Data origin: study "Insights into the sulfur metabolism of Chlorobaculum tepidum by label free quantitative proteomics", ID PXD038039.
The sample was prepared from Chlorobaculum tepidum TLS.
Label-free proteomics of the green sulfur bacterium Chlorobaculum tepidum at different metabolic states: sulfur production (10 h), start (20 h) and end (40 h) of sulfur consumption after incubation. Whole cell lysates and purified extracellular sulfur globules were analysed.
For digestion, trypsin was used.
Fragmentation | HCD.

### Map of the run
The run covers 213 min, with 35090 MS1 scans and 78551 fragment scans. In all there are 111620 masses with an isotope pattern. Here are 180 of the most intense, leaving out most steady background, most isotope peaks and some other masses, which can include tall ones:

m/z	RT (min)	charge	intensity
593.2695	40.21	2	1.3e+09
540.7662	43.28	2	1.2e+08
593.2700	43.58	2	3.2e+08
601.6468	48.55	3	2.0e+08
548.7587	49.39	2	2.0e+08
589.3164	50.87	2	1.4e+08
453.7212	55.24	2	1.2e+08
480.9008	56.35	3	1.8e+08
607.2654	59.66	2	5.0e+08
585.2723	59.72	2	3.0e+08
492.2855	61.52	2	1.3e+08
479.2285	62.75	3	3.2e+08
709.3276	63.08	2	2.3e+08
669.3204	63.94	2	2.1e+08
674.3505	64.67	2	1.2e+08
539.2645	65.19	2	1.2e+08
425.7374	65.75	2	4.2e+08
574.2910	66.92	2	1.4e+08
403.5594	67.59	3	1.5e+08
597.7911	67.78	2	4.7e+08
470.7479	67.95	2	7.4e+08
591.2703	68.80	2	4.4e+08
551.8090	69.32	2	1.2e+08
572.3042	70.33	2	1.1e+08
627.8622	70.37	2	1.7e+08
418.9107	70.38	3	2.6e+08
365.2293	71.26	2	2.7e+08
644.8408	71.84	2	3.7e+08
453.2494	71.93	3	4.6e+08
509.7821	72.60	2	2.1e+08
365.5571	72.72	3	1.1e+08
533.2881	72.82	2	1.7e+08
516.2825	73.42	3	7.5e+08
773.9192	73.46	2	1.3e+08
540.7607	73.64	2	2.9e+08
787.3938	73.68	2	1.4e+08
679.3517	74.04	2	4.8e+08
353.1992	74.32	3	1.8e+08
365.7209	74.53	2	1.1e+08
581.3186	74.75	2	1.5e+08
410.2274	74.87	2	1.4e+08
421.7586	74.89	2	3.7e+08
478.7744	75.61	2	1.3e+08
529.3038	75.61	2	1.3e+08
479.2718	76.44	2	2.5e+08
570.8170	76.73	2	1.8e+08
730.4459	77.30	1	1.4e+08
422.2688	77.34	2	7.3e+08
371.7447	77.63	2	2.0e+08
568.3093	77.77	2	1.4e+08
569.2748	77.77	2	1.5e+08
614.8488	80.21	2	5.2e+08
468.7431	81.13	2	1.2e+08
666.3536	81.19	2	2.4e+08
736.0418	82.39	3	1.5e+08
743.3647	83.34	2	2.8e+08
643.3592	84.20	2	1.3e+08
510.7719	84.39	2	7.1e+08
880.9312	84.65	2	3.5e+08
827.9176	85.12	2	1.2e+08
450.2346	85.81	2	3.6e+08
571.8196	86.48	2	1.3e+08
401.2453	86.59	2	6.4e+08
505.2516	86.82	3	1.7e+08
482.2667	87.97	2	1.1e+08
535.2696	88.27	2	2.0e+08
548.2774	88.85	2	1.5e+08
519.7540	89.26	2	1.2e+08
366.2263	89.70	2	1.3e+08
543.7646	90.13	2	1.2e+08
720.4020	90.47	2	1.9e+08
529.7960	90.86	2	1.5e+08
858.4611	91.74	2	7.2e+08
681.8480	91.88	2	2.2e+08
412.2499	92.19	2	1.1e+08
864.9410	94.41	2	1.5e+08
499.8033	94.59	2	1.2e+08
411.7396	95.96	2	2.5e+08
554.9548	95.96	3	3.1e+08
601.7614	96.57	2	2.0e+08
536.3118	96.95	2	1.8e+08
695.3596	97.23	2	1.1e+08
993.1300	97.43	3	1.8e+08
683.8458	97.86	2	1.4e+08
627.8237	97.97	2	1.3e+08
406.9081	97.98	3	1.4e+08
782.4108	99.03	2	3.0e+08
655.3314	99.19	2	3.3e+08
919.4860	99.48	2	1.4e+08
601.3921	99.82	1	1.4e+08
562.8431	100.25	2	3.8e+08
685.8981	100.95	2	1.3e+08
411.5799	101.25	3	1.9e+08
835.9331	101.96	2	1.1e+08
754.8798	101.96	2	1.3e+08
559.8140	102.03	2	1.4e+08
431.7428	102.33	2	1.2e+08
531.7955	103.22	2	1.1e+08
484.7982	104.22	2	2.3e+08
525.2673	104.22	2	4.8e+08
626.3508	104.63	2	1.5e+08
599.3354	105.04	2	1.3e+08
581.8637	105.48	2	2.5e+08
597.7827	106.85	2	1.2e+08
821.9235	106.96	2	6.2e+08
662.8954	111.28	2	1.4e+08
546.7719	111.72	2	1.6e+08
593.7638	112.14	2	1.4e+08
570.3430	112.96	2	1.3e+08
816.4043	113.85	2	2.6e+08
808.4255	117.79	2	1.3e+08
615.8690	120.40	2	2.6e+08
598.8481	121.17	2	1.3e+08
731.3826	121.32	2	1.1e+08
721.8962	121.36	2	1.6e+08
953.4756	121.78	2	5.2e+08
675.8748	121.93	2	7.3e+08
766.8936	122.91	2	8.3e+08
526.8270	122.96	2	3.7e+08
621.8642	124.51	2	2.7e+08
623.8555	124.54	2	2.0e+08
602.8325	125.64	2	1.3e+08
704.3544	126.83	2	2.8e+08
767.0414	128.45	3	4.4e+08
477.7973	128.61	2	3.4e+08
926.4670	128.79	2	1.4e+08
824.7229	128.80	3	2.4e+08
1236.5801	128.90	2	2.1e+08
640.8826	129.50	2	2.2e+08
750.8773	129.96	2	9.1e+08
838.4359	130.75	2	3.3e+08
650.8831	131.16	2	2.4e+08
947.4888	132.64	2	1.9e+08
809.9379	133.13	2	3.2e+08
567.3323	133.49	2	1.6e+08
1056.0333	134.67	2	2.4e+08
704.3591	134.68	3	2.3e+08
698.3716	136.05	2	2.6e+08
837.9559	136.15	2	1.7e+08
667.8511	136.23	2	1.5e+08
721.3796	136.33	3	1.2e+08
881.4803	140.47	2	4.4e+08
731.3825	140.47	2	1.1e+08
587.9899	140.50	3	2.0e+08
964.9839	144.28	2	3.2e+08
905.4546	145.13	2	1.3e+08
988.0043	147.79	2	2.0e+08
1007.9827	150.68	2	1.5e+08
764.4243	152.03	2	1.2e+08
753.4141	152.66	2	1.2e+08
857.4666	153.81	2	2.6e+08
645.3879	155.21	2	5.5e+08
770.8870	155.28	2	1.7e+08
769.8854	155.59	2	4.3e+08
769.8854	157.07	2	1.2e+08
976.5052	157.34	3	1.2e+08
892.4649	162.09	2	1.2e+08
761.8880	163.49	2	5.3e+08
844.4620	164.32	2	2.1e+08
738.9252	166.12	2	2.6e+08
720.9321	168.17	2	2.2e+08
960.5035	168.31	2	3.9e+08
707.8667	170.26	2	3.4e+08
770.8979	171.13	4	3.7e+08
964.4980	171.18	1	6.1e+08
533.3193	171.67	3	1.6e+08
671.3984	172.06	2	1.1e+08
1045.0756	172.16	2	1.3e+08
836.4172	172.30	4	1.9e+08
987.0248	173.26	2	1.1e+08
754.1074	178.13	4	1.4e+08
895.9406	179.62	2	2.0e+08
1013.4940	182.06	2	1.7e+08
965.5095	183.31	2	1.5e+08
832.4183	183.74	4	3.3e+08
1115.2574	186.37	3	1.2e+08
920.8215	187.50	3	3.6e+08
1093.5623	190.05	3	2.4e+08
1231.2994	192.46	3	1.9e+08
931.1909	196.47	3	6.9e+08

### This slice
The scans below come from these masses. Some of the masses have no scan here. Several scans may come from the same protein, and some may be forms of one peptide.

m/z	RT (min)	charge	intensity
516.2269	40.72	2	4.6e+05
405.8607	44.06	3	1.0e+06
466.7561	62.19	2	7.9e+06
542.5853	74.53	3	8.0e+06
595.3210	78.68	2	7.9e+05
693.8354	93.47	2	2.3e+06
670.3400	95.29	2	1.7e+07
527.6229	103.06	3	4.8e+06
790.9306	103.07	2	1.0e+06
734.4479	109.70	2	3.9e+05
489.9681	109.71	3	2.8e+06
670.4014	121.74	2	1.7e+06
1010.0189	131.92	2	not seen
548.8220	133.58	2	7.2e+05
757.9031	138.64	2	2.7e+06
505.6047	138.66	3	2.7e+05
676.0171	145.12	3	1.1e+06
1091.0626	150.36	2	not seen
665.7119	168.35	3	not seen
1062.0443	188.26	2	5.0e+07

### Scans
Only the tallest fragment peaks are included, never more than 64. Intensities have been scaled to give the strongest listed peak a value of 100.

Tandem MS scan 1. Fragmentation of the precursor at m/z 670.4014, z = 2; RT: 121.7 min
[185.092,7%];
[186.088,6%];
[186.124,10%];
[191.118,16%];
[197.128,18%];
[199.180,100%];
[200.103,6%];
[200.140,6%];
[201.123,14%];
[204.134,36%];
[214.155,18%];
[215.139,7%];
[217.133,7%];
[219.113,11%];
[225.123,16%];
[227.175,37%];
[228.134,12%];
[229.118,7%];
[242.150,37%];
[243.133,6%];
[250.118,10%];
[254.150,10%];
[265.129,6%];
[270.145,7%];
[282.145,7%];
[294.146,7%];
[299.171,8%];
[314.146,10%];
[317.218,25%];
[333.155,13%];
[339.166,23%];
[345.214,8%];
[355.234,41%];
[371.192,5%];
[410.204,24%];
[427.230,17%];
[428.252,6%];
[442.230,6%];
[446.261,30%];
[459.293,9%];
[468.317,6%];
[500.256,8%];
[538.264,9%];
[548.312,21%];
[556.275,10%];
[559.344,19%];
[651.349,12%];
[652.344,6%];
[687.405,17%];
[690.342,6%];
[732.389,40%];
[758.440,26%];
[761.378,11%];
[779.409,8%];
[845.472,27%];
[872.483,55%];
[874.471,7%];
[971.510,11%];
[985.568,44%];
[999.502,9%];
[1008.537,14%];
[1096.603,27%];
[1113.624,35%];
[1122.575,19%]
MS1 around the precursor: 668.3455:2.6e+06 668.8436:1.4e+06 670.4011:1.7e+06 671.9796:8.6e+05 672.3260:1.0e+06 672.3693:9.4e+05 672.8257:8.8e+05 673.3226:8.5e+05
Peptide call: IIQLNAQIELGK (confidence 99%)
Source protein: Transcriptional regulator (CT1571, Q8KC55)
Ion assignments: 186.088 = internal-NA; 186.124 = y2-H2O; 199.180 = a2; 200.103 = internal-AQ; 200.140 = internal-LN-CO; 204.134 = y2; 214.155 = internal-IQ-CO; 215.139 = internal-IE-CO; 225.123 = internal-IE-H2O; 227.175 = b2; 228.134 = internal-LN; 242.150 = internal-IQ; 243.133 = internal-IE; 299.171 = internal-LNA; 314.146 = internal-NAQ; 317.218 = y3; 355.234 = b3; 371.192 = internal-QIE; 427.230 = internal-QLNA; 428.252 = y4-H2O; 442.230 = internal-AQIE; 446.261 = y4; 468.317 = b4; 548.312 = y10-H2O++; 559.344 = y5; 687.405 = y6; 758.440 = y7; 872.483 = y8; 985.568 = y9; 1096.603 = y10-NH3; 1113.624 = y10
Likely also present: AFNYLSEEIVR, charge 2, m/z 670.85; its peaks: 219.113 = b2; 333.155 = b3; 732.389 = y6; 845.472 = y7; 1008.537 = y8; 1122.575 = y9

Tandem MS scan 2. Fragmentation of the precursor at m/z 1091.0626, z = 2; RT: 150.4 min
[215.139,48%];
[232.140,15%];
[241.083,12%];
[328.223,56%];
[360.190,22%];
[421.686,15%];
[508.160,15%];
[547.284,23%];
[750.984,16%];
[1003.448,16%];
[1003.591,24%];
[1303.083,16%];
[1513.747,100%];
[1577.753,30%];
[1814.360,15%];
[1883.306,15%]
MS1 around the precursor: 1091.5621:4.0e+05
Peptide call: TLLLYPATVM[Oxidation]LEGTDVSEGR (confidence 90%)
Source protein: DUF1343 domain-containing protein (CT0970, Q8KDS5)
Ion assignments: 215.139 = b2; 232.140 = y2; 328.223 = b3; 547.284 = y5; 1513.747 = y15-CH4SO; 1577.753 = y15

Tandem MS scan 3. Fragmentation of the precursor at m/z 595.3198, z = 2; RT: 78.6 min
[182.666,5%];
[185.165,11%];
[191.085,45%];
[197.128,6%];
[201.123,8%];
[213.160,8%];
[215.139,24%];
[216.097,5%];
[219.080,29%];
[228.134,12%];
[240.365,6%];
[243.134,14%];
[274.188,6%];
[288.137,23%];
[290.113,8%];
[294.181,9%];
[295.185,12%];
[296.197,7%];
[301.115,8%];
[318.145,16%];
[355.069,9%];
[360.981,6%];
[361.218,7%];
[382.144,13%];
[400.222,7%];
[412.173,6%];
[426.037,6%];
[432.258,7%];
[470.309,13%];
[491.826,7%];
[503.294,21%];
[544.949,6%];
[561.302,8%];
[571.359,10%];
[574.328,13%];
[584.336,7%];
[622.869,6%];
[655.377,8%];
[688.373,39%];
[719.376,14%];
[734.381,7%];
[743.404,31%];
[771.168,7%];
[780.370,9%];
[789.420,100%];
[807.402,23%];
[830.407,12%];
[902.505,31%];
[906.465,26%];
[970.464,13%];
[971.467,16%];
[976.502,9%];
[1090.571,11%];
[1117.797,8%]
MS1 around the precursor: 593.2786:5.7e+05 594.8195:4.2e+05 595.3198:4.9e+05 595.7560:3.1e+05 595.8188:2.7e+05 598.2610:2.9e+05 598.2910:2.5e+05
Peptide call: VGMITNAAAVSR (confidence 99%)
Source protein: DUF1343 domain-containing protein (CT0970, Q8KDS5)
Ion assignments: 288.137 = b3; 361.218 = y3; 400.222 = internal-ITNA; 432.258 = y4; 503.294 = y5; 574.328 = y6; 688.373 = y7; 789.420 = y8; 902.505 = y9; 1090.571 = y11

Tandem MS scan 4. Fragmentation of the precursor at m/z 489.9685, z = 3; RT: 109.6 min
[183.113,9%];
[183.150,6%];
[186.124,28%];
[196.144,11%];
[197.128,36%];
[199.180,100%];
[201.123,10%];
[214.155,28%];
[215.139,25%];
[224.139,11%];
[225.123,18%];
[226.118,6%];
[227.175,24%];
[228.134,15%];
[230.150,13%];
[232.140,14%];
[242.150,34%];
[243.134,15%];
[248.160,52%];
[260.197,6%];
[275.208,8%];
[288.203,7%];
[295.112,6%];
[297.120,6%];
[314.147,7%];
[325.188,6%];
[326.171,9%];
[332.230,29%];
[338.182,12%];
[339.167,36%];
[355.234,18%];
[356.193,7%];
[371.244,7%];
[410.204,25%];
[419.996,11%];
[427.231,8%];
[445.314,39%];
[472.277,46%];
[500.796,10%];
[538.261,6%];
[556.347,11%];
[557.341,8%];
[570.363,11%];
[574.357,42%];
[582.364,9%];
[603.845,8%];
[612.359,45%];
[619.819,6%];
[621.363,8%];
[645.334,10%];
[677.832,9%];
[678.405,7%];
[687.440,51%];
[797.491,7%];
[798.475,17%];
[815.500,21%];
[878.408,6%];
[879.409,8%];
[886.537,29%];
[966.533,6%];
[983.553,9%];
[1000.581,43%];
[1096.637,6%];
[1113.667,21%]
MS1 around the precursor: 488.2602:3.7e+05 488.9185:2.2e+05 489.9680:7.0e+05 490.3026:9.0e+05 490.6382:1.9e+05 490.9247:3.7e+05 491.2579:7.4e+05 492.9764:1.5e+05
Compared with scan 1, this peptide measures about 128.10 Da heavier. The peaks in common include scan 1's b2 and b3. Shifted by that mass: scan 1's y2 to 332.230 (y3 here), y3 to 445.314 (y4 here), y4 to 574.357 (y5 here), y5 to 687.440 (y6 here), y6 to 815.500 (y7 here).
Peptide call: IIQLNAQIELGKK (confidence 99%)
Source protein: Transcriptional regulator (CT1571, Q8KC55)
Ion assignments: 186.124 = internal-GK; 199.180 = a2; 214.155 = internal-IQ-CO; 215.139 = internal-IE-CO; 225.123 = internal-IE-H2O; 227.175 = b2; 228.134 = internal-LN; 242.150 = internal-IQ; 243.134 = internal-IE; 275.208 = y2; 314.147 = internal-NAQ; 332.230 = y3; 355.234 = b3; 356.193 = internal-QLN; 427.231 = internal-QLNA; 445.314 = y4; 500.796 = y9++; 556.347 = y5-H2O; 557.341 = y10++; 574.357 = y5; 582.364 = b5; 612.359 = y11-H2O++; 621.363 = y11++; 687.440 = y6; 797.491 = y7-H2O; 798.475 = y7-NH3; 815.500 = y7; 886.537 = y8; 983.553 = y9-NH3; 1000.581 = y9; 1096.637 = y10-NH3; 1113.667 = y10

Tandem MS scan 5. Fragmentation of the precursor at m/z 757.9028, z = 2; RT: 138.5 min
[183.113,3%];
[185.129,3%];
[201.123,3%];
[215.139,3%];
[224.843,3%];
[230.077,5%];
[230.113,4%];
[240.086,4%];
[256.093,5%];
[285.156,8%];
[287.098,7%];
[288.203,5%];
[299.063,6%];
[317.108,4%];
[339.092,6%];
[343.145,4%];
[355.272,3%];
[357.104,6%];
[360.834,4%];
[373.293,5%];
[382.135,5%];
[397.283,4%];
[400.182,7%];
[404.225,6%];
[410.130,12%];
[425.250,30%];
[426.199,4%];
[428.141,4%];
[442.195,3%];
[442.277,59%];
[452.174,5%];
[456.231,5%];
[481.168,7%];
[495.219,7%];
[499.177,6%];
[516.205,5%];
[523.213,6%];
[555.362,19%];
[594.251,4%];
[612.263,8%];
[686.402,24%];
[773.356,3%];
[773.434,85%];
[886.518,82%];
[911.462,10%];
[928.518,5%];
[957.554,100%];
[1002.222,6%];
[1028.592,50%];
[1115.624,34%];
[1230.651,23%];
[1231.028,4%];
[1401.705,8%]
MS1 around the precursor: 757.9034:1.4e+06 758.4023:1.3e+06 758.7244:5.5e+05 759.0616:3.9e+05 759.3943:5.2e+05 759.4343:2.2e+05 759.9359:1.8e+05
Peptide call: LGNDSAALSMLPGIR (confidence 99%)
Source protein: Uncharacterized protein (CT1035, Q8KDL2)
Ion assignments: 183.113 = internal-LS-H2O; 185.129 = internal-AL; 201.123 = internal-LS; 230.077 = internal-ND; 230.113 = internal-SAA; 285.156 = b3; 287.098 = internal-GND; 288.203 = y2; 317.108 = internal-NDS; 400.182 = b4; 425.250 = y4-NH3; 442.277 = y4; 555.362 = y5; 612.263 = b7-NH3; 686.402 = y6; 773.434 = y7; 886.518 = y8; 957.554 = y9; 1028.592 = y10; 1115.624 = y11; 1230.651 = y12; 1401.705 = y14

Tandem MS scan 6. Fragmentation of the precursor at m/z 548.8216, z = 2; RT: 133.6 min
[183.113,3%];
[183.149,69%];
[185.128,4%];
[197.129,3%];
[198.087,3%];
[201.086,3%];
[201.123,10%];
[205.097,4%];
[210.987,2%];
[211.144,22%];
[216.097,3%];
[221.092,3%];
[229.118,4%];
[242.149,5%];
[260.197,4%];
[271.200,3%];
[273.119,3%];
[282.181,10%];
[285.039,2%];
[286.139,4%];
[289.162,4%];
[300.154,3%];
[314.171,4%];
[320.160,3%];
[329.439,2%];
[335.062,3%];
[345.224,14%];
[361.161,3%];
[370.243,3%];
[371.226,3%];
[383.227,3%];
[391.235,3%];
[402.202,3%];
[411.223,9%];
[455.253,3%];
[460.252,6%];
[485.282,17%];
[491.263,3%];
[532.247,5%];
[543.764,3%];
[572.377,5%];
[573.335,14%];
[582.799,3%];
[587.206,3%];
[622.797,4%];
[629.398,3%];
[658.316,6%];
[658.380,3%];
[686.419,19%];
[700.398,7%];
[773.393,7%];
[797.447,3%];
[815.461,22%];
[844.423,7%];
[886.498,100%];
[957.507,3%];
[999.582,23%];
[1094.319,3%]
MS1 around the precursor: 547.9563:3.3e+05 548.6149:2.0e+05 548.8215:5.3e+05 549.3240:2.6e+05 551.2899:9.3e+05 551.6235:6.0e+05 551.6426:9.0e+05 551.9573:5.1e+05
Peptide call: PIAEILDAVR (confidence 99%)
Source protein: DUF1343 domain-containing protein (CT0970, Q8KDS5)
Ion assignments: 183.149 = a2; 185.128 = internal-IA; 201.086 = internal-AE; 201.123 = internal-LD-CO; 211.144 = b2; 229.118 = internal-LD; 282.181 = b3; 286.139 = internal-DAV; 300.154 = internal-LDA; 314.171 = internal-IAE; 345.224 = y3; 383.227 = a4; 411.223 = b4; 460.252 = y4; 573.335 = y5; 686.419 = y6; 797.447 = y7-H2O; 815.461 = y7; 886.498 = y8; 999.582 = y9

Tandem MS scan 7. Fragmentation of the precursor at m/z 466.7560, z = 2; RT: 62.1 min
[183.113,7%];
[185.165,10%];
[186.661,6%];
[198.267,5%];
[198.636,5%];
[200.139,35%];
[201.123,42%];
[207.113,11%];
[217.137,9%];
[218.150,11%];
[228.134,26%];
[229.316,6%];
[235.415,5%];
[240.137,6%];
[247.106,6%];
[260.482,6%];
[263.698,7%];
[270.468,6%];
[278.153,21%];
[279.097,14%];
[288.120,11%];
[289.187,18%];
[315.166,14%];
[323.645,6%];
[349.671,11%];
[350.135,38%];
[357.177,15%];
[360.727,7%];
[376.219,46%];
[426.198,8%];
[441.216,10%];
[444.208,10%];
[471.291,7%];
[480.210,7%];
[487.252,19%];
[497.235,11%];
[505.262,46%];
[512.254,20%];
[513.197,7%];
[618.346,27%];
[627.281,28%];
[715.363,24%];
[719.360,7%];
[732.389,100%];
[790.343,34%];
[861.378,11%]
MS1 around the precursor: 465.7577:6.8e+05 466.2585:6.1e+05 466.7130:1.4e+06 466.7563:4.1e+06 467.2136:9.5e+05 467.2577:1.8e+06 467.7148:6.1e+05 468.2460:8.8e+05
Peptide call: SLNIESAAK (confidence 99%)
Source protein: Transcriptional regulator (CT1571, Q8KC55)
Ion assignments: 183.113 = b2-H2O; 200.139 = y2-H2O; 201.123 = b2; 218.150 = y2; 228.134 = internal-LN; 288.120 = internal-ESA; 289.187 = y3; 315.166 = b3; 357.177 = internal-NIE; 376.219 = y4; 444.208 = internal-NIES; 487.252 = y5-H2O; 505.262 = y5; 618.346 = y6; 715.363 = b7; 732.389 = y7

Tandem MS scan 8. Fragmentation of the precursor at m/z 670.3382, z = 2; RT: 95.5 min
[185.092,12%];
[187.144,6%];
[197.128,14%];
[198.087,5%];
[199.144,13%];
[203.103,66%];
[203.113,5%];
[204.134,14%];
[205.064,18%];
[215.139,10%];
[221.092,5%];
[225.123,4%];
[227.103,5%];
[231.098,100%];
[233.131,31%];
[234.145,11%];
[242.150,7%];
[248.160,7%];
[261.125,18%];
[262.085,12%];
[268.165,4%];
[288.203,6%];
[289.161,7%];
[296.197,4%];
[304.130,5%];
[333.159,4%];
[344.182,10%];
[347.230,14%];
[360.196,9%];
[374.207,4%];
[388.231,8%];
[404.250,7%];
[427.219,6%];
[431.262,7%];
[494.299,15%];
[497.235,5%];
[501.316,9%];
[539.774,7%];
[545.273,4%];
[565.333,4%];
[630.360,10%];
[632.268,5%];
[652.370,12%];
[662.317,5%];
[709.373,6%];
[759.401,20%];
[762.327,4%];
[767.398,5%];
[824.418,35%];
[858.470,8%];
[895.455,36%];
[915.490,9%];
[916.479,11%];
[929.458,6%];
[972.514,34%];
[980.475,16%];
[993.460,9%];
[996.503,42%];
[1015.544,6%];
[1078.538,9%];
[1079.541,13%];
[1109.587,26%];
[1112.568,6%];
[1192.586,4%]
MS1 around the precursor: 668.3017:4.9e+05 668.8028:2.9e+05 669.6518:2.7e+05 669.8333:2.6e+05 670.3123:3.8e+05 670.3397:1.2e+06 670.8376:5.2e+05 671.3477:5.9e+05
Peptide call: TELTAGDSAFLSK (confidence 99%)
Source protein: Transcriptional regulator (CT1571, Q8KC55)
Ion assignments: 187.144 = internal-LT-CO; 197.128 = internal-LT-H2O; 203.103 = a2; 215.139 = internal-LT; 231.098 = b2; 234.145 = y2; 344.182 = b3; 347.230 = y3; 427.219 = b4-H2O; 494.299 = y4; 565.333 = y5; 652.370 = y6; 767.398 = y7; 824.418 = y8; 895.455 = y9; 993.460 = b10; 996.503 = y10; 1109.587 = y11
Likely also present: YGM[Oxidation]GGVEELVNR, charge 2, m/z 670.32; its peaks: 221.092 = b2; 289.161 = y2; 388.231 = y3; 501.316 = y4; 630.360 = y5; 759.401 = y6; 858.470 = y7; 915.490 = y8; 972.514 = y9

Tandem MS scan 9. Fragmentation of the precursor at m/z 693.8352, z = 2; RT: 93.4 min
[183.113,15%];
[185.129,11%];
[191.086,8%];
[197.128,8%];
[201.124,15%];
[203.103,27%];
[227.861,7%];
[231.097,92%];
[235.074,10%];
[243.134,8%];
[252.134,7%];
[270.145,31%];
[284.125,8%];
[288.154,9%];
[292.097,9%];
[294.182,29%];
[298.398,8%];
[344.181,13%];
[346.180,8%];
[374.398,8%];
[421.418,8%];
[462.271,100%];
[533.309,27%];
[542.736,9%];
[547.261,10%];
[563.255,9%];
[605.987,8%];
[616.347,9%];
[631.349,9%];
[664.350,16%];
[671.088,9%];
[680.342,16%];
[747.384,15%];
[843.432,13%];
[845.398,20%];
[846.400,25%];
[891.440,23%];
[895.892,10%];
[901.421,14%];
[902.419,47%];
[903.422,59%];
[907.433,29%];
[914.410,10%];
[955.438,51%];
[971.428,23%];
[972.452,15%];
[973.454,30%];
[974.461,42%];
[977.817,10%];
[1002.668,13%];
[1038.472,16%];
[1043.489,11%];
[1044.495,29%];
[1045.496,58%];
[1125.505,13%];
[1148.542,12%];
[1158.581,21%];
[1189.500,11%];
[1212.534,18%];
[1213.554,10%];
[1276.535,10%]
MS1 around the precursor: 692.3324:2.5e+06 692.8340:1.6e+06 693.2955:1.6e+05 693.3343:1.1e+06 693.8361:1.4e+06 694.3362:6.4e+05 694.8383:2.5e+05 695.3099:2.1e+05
Peptide call: TEIAAGPAEWADR (confidence 99%)
Source protein: Uncharacterized protein (CT1035, Q8KDL2)
Ion assignments: 203.103 = a2; 231.097 = b2; 344.181 = b3; 547.261 = y4; 901.421 = y8; 972.452 = y9; 1043.489 = y10

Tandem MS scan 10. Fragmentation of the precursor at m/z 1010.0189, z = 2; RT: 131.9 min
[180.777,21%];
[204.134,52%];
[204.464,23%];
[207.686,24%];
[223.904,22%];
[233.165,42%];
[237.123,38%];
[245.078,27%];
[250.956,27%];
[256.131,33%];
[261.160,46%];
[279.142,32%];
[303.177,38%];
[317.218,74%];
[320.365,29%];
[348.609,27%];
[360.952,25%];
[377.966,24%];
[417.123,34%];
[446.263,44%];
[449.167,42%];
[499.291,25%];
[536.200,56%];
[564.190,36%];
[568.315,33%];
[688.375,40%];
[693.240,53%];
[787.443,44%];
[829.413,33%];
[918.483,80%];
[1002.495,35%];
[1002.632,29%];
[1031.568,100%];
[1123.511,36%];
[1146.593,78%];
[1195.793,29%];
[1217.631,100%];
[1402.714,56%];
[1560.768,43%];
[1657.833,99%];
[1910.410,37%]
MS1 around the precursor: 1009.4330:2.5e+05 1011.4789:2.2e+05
Peptide call: FLTPGTGQADLMVNQTIGR (confidence 99%)
Source protein: Uncharacterized protein (CT1035, Q8KDL2)
Ion assignments: 233.165 = a2; 256.131 = internal-TPG; 261.160 = b2; 688.375 = y6; 787.443 = y7; 829.413 = y16++; 918.483 = y8; 1031.568 = y9; 1146.593 = y10; 1217.631 = y11; 1402.714 = y13; 1560.768 = y15; 1657.833 = y16

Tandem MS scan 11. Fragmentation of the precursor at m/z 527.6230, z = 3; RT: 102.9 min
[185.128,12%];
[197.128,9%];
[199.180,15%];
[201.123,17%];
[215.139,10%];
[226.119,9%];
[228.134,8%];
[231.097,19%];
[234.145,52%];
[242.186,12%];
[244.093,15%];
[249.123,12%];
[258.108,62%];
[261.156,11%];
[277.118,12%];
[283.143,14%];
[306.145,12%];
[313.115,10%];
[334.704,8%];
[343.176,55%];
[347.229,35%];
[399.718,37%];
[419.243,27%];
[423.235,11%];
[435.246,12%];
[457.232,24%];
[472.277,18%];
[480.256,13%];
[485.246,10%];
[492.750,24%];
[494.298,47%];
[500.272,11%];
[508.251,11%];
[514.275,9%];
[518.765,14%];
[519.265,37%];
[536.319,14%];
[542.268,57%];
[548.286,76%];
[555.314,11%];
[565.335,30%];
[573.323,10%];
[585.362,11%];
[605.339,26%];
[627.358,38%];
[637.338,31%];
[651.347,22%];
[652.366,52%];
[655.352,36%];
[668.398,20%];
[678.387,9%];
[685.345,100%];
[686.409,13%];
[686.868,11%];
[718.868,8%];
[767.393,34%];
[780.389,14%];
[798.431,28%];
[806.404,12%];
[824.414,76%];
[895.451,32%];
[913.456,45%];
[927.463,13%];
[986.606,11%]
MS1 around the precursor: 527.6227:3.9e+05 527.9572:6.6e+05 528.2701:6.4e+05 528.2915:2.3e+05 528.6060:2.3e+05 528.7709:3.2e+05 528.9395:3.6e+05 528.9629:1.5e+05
Relative to scan 8, this peptide measures about 241.19 Da heavier. The peaks in common include scan 8's y2, y3, y4, y5, y6, y7, y8 and y9. Shifted by that mass: that scan's b2 to 472.277 (b4 here), b3 to 585.362 (b5 here).
Peptide call: LKTELTAGDSAFLSK (confidence 99%)
Source protein: Transcriptional regulator (CT1571, Q8KC55)
Ion assignments: 234.145 = y2; 242.186 = b2; 244.093 = internal-AGD; 306.145 = internal-SAF; 334.704 = b6-H2O++; 347.229 = y3; 472.277 = b4; 494.298 = y4; 565.335 = y5; 585.362 = b5; 652.366 = y6; 668.398 = b6-H2O; 686.409 = b6; 767.393 = y7; 806.404 = y8-H2O; 824.414 = y8; 895.451 = y9

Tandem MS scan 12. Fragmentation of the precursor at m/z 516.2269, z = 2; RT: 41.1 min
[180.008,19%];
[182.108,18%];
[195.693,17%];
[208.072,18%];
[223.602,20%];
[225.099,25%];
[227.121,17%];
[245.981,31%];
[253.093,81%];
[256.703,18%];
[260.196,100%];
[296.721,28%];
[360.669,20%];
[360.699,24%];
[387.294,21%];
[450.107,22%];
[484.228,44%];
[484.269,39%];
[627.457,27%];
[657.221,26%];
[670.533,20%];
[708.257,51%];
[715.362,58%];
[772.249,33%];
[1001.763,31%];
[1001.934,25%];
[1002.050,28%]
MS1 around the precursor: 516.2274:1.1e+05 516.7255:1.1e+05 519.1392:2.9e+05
Peptide call: DHM[Oxidation]QEDLK (confidence 35%)
Source protein: Transcriptional regulator (CT1571, Q8KC55), if the peptide is right
Ion assignments: 225.099 = a2; 253.093 = b2; 260.196 = y2; 484.228 = parent-CH4SO++; 657.221 = b5; 708.257 = b6-CH4SO; 715.362 = y6-CH4SO; 772.249 = b6

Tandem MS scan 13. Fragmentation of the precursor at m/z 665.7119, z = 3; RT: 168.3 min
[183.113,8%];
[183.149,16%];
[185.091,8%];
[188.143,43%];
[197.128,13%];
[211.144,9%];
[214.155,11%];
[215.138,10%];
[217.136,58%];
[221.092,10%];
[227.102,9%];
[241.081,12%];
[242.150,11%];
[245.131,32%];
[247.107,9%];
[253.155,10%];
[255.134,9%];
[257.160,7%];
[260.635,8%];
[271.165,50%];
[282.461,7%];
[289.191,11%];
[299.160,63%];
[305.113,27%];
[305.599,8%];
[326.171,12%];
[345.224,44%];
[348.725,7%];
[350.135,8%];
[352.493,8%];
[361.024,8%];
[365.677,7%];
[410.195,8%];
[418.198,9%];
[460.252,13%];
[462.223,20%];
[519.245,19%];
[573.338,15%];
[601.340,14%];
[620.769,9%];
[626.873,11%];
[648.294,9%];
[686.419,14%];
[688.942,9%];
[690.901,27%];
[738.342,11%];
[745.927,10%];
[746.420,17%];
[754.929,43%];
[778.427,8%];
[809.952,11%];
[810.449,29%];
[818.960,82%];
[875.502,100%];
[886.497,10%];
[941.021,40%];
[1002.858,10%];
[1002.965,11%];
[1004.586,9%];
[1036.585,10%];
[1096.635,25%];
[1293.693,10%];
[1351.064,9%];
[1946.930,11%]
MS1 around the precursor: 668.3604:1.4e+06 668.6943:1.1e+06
Peptide call: LMIQQQRPIAEILDAVR via the M+1 peak (confidence 99%)
Source protein: DUF1343 domain-containing protein (CT0970, Q8KDS5)
Ion assignments: 183.149 = internal-PI-CO; 211.144 = internal-PI; 214.155 = internal-IQ-CO; 217.136 = a2; 242.150 = internal-IQ; 245.131 = b2; 257.160 = y2-NH3; 345.224 = y3; 460.252 = y4; 573.338 = y5; 626.873 = y11++; 686.419 = y6; 690.901 = y12++; 745.927 = y13-H2O++; 746.420 = y13-NH3++; 754.929 = y13++; 809.952 = y14-H2O++; 810.449 = y14-NH3++; 818.960 = y14++; 875.502 = y15++; 886.497 = y8; 941.021 = y16++; 1096.635 = y10

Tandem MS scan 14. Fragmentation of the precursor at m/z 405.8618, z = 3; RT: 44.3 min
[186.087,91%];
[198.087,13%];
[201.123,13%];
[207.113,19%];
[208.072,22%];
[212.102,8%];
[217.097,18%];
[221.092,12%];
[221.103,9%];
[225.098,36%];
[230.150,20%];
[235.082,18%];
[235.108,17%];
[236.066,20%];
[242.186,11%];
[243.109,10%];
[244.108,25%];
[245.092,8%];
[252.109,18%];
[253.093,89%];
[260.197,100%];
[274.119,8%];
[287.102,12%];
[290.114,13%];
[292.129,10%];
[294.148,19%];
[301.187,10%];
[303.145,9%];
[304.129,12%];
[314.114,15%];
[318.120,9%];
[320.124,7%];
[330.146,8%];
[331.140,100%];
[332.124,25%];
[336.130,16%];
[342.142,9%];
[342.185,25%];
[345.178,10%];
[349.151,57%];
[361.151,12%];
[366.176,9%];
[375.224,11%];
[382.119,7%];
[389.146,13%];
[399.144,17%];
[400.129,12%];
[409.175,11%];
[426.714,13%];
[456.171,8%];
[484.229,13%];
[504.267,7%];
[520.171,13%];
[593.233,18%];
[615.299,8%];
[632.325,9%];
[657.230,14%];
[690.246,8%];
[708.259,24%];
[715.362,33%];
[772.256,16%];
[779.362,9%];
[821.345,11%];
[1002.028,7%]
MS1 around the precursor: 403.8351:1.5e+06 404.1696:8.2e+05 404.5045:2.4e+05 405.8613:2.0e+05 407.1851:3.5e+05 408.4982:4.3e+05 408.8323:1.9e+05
Peptide call: AIDHM[Oxidation]QEDLK (confidence 90%)
Source protein: Transcriptional regulator (CT1571, Q8KC55)
Ion assignments: 242.186 = y2-H2O; 260.197 = y2; 375.224 = y3; 504.267 = y4; 615.299 = y5-NH3; 632.325 = y5; 715.362 = y6-CH4SO; 779.362 = y6

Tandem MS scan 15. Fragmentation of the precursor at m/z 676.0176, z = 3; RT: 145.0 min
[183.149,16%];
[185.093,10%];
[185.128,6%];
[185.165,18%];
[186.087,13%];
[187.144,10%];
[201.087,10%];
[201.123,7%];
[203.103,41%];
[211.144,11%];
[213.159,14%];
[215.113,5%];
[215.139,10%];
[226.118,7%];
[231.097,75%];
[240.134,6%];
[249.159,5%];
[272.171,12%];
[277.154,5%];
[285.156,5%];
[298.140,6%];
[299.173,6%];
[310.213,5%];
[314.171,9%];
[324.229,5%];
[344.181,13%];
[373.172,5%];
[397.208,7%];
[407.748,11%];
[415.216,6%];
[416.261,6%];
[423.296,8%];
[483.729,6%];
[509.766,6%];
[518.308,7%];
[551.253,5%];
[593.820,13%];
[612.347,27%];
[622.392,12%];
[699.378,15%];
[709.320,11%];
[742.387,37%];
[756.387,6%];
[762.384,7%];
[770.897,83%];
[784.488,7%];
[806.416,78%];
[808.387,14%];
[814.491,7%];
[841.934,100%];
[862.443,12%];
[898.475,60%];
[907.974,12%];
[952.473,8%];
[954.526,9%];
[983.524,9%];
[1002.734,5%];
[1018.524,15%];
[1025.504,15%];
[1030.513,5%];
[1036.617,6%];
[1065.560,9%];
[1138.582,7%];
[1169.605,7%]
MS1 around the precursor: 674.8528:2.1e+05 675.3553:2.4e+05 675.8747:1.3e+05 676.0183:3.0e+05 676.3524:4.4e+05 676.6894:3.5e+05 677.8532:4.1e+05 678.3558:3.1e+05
Peptide call: TEIAAGPAEWADRIEAIGR (confidence 90%)
Source protein: Uncharacterized protein (CT1035, Q8KDL2)
Ion assignments: 185.128 = internal-IA; 201.087 = internal-AE; 203.103 = a2; 215.113 = y2-NH3; 226.118 = internal-AGP; 231.097 = b2; 298.140 = internal-PAE; 314.171 = internal-EIA; 344.181 = b3; 397.208 = b4-H2O; 407.748 = y7++; 415.216 = b4; 416.261 = y4; 593.820 = y10++; 742.387 = y13++; 762.384 = y14-NH3++; 770.897 = y14++; 806.416 = y15++; 814.491 = y7; 841.934 = y16++; 898.475 = y17++; 983.524 = y9-NH3; 1169.605 = y10-NH3

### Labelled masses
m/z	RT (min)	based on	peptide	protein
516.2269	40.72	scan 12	DHM[Oxidation]QEDLK (only a guess)	Transcriptional regulator (Q8KC55), if the peptide is right
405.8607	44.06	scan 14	AIDHM[Oxidation]QEDLK	Transcriptional regulator (Q8KC55)
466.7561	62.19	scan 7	SLNIESAAK	Transcriptional regulator (Q8KC55)
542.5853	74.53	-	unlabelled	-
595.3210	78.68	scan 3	VGMITNAAAVSR	DUF1343 domain-containing protein (Q8KDS5)
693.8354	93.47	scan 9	TEIAAGPAEWADR	Uncharacterized protein (Q8KDL2)
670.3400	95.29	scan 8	TELTAGDSAFLSK	Transcriptional regulator (Q8KC55)
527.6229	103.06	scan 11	LKTELTAGDSAFLSK	Transcriptional regulator (Q8KC55)
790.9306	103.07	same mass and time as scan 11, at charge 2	LKTELTAGDSAFLSK	Transcriptional regulator (Q8KC55)
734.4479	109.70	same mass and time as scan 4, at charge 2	IIQLNAQIELGKK	Transcriptional regulator (Q8KC55)
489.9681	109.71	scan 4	IIQLNAQIELGKK	Transcriptional regulator (Q8KC55)
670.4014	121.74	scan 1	IIQLNAQIELGK	Transcriptional regulator (Q8KC55)
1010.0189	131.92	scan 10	FLTPGTGQADLMVNQTIGR	Uncharacterized protein (Q8KDL2)
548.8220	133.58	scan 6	PIAEILDAVR	DUF1343 domain-containing protein (Q8KDS5)
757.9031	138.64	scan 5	LGNDSAALSMLPGIR	Uncharacterized protein (Q8KDL2)
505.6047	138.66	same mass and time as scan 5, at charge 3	LGNDSAALSMLPGIR	Uncharacterized protein (Q8KDL2)
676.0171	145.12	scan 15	TEIAAGPAEWADRIEAIGR	Uncharacterized protein (Q8KDL2)
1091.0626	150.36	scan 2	TLLLYPATVM[Oxidation]LEGTDVSEGR	DUF1343 domain-containing protein (Q8KDS5)
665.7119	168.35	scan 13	LMIQQQRPIAEILDAVR via the M+1 peak	DUF1343 domain-containing protein (Q8KDS5)
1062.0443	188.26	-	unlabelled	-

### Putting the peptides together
- Scans 1, 4, 7, 8, 11 and 14: 6 peptides of Transcriptional regulator (CT1571, Q8KC55). These scans cover residues 208-217, 242-254, 300-308 and 328-342 of its 412 residues. Scan 12 may belong here too.
- Scans 2, 3, 6 and 13: 4 peptides of DUF1343 domain-containing protein (CT0970, Q8KDS5). These scans cover residues 59-70, 261-280 and 384-400 of its 417 residues.
- Scans 5, 9, 10 and 15: 4 peptides of Uncharacterized protein (CT1035, Q8KDL2). These scans cover residues 126-144, 164-182 and 193-207 of its 219 residues.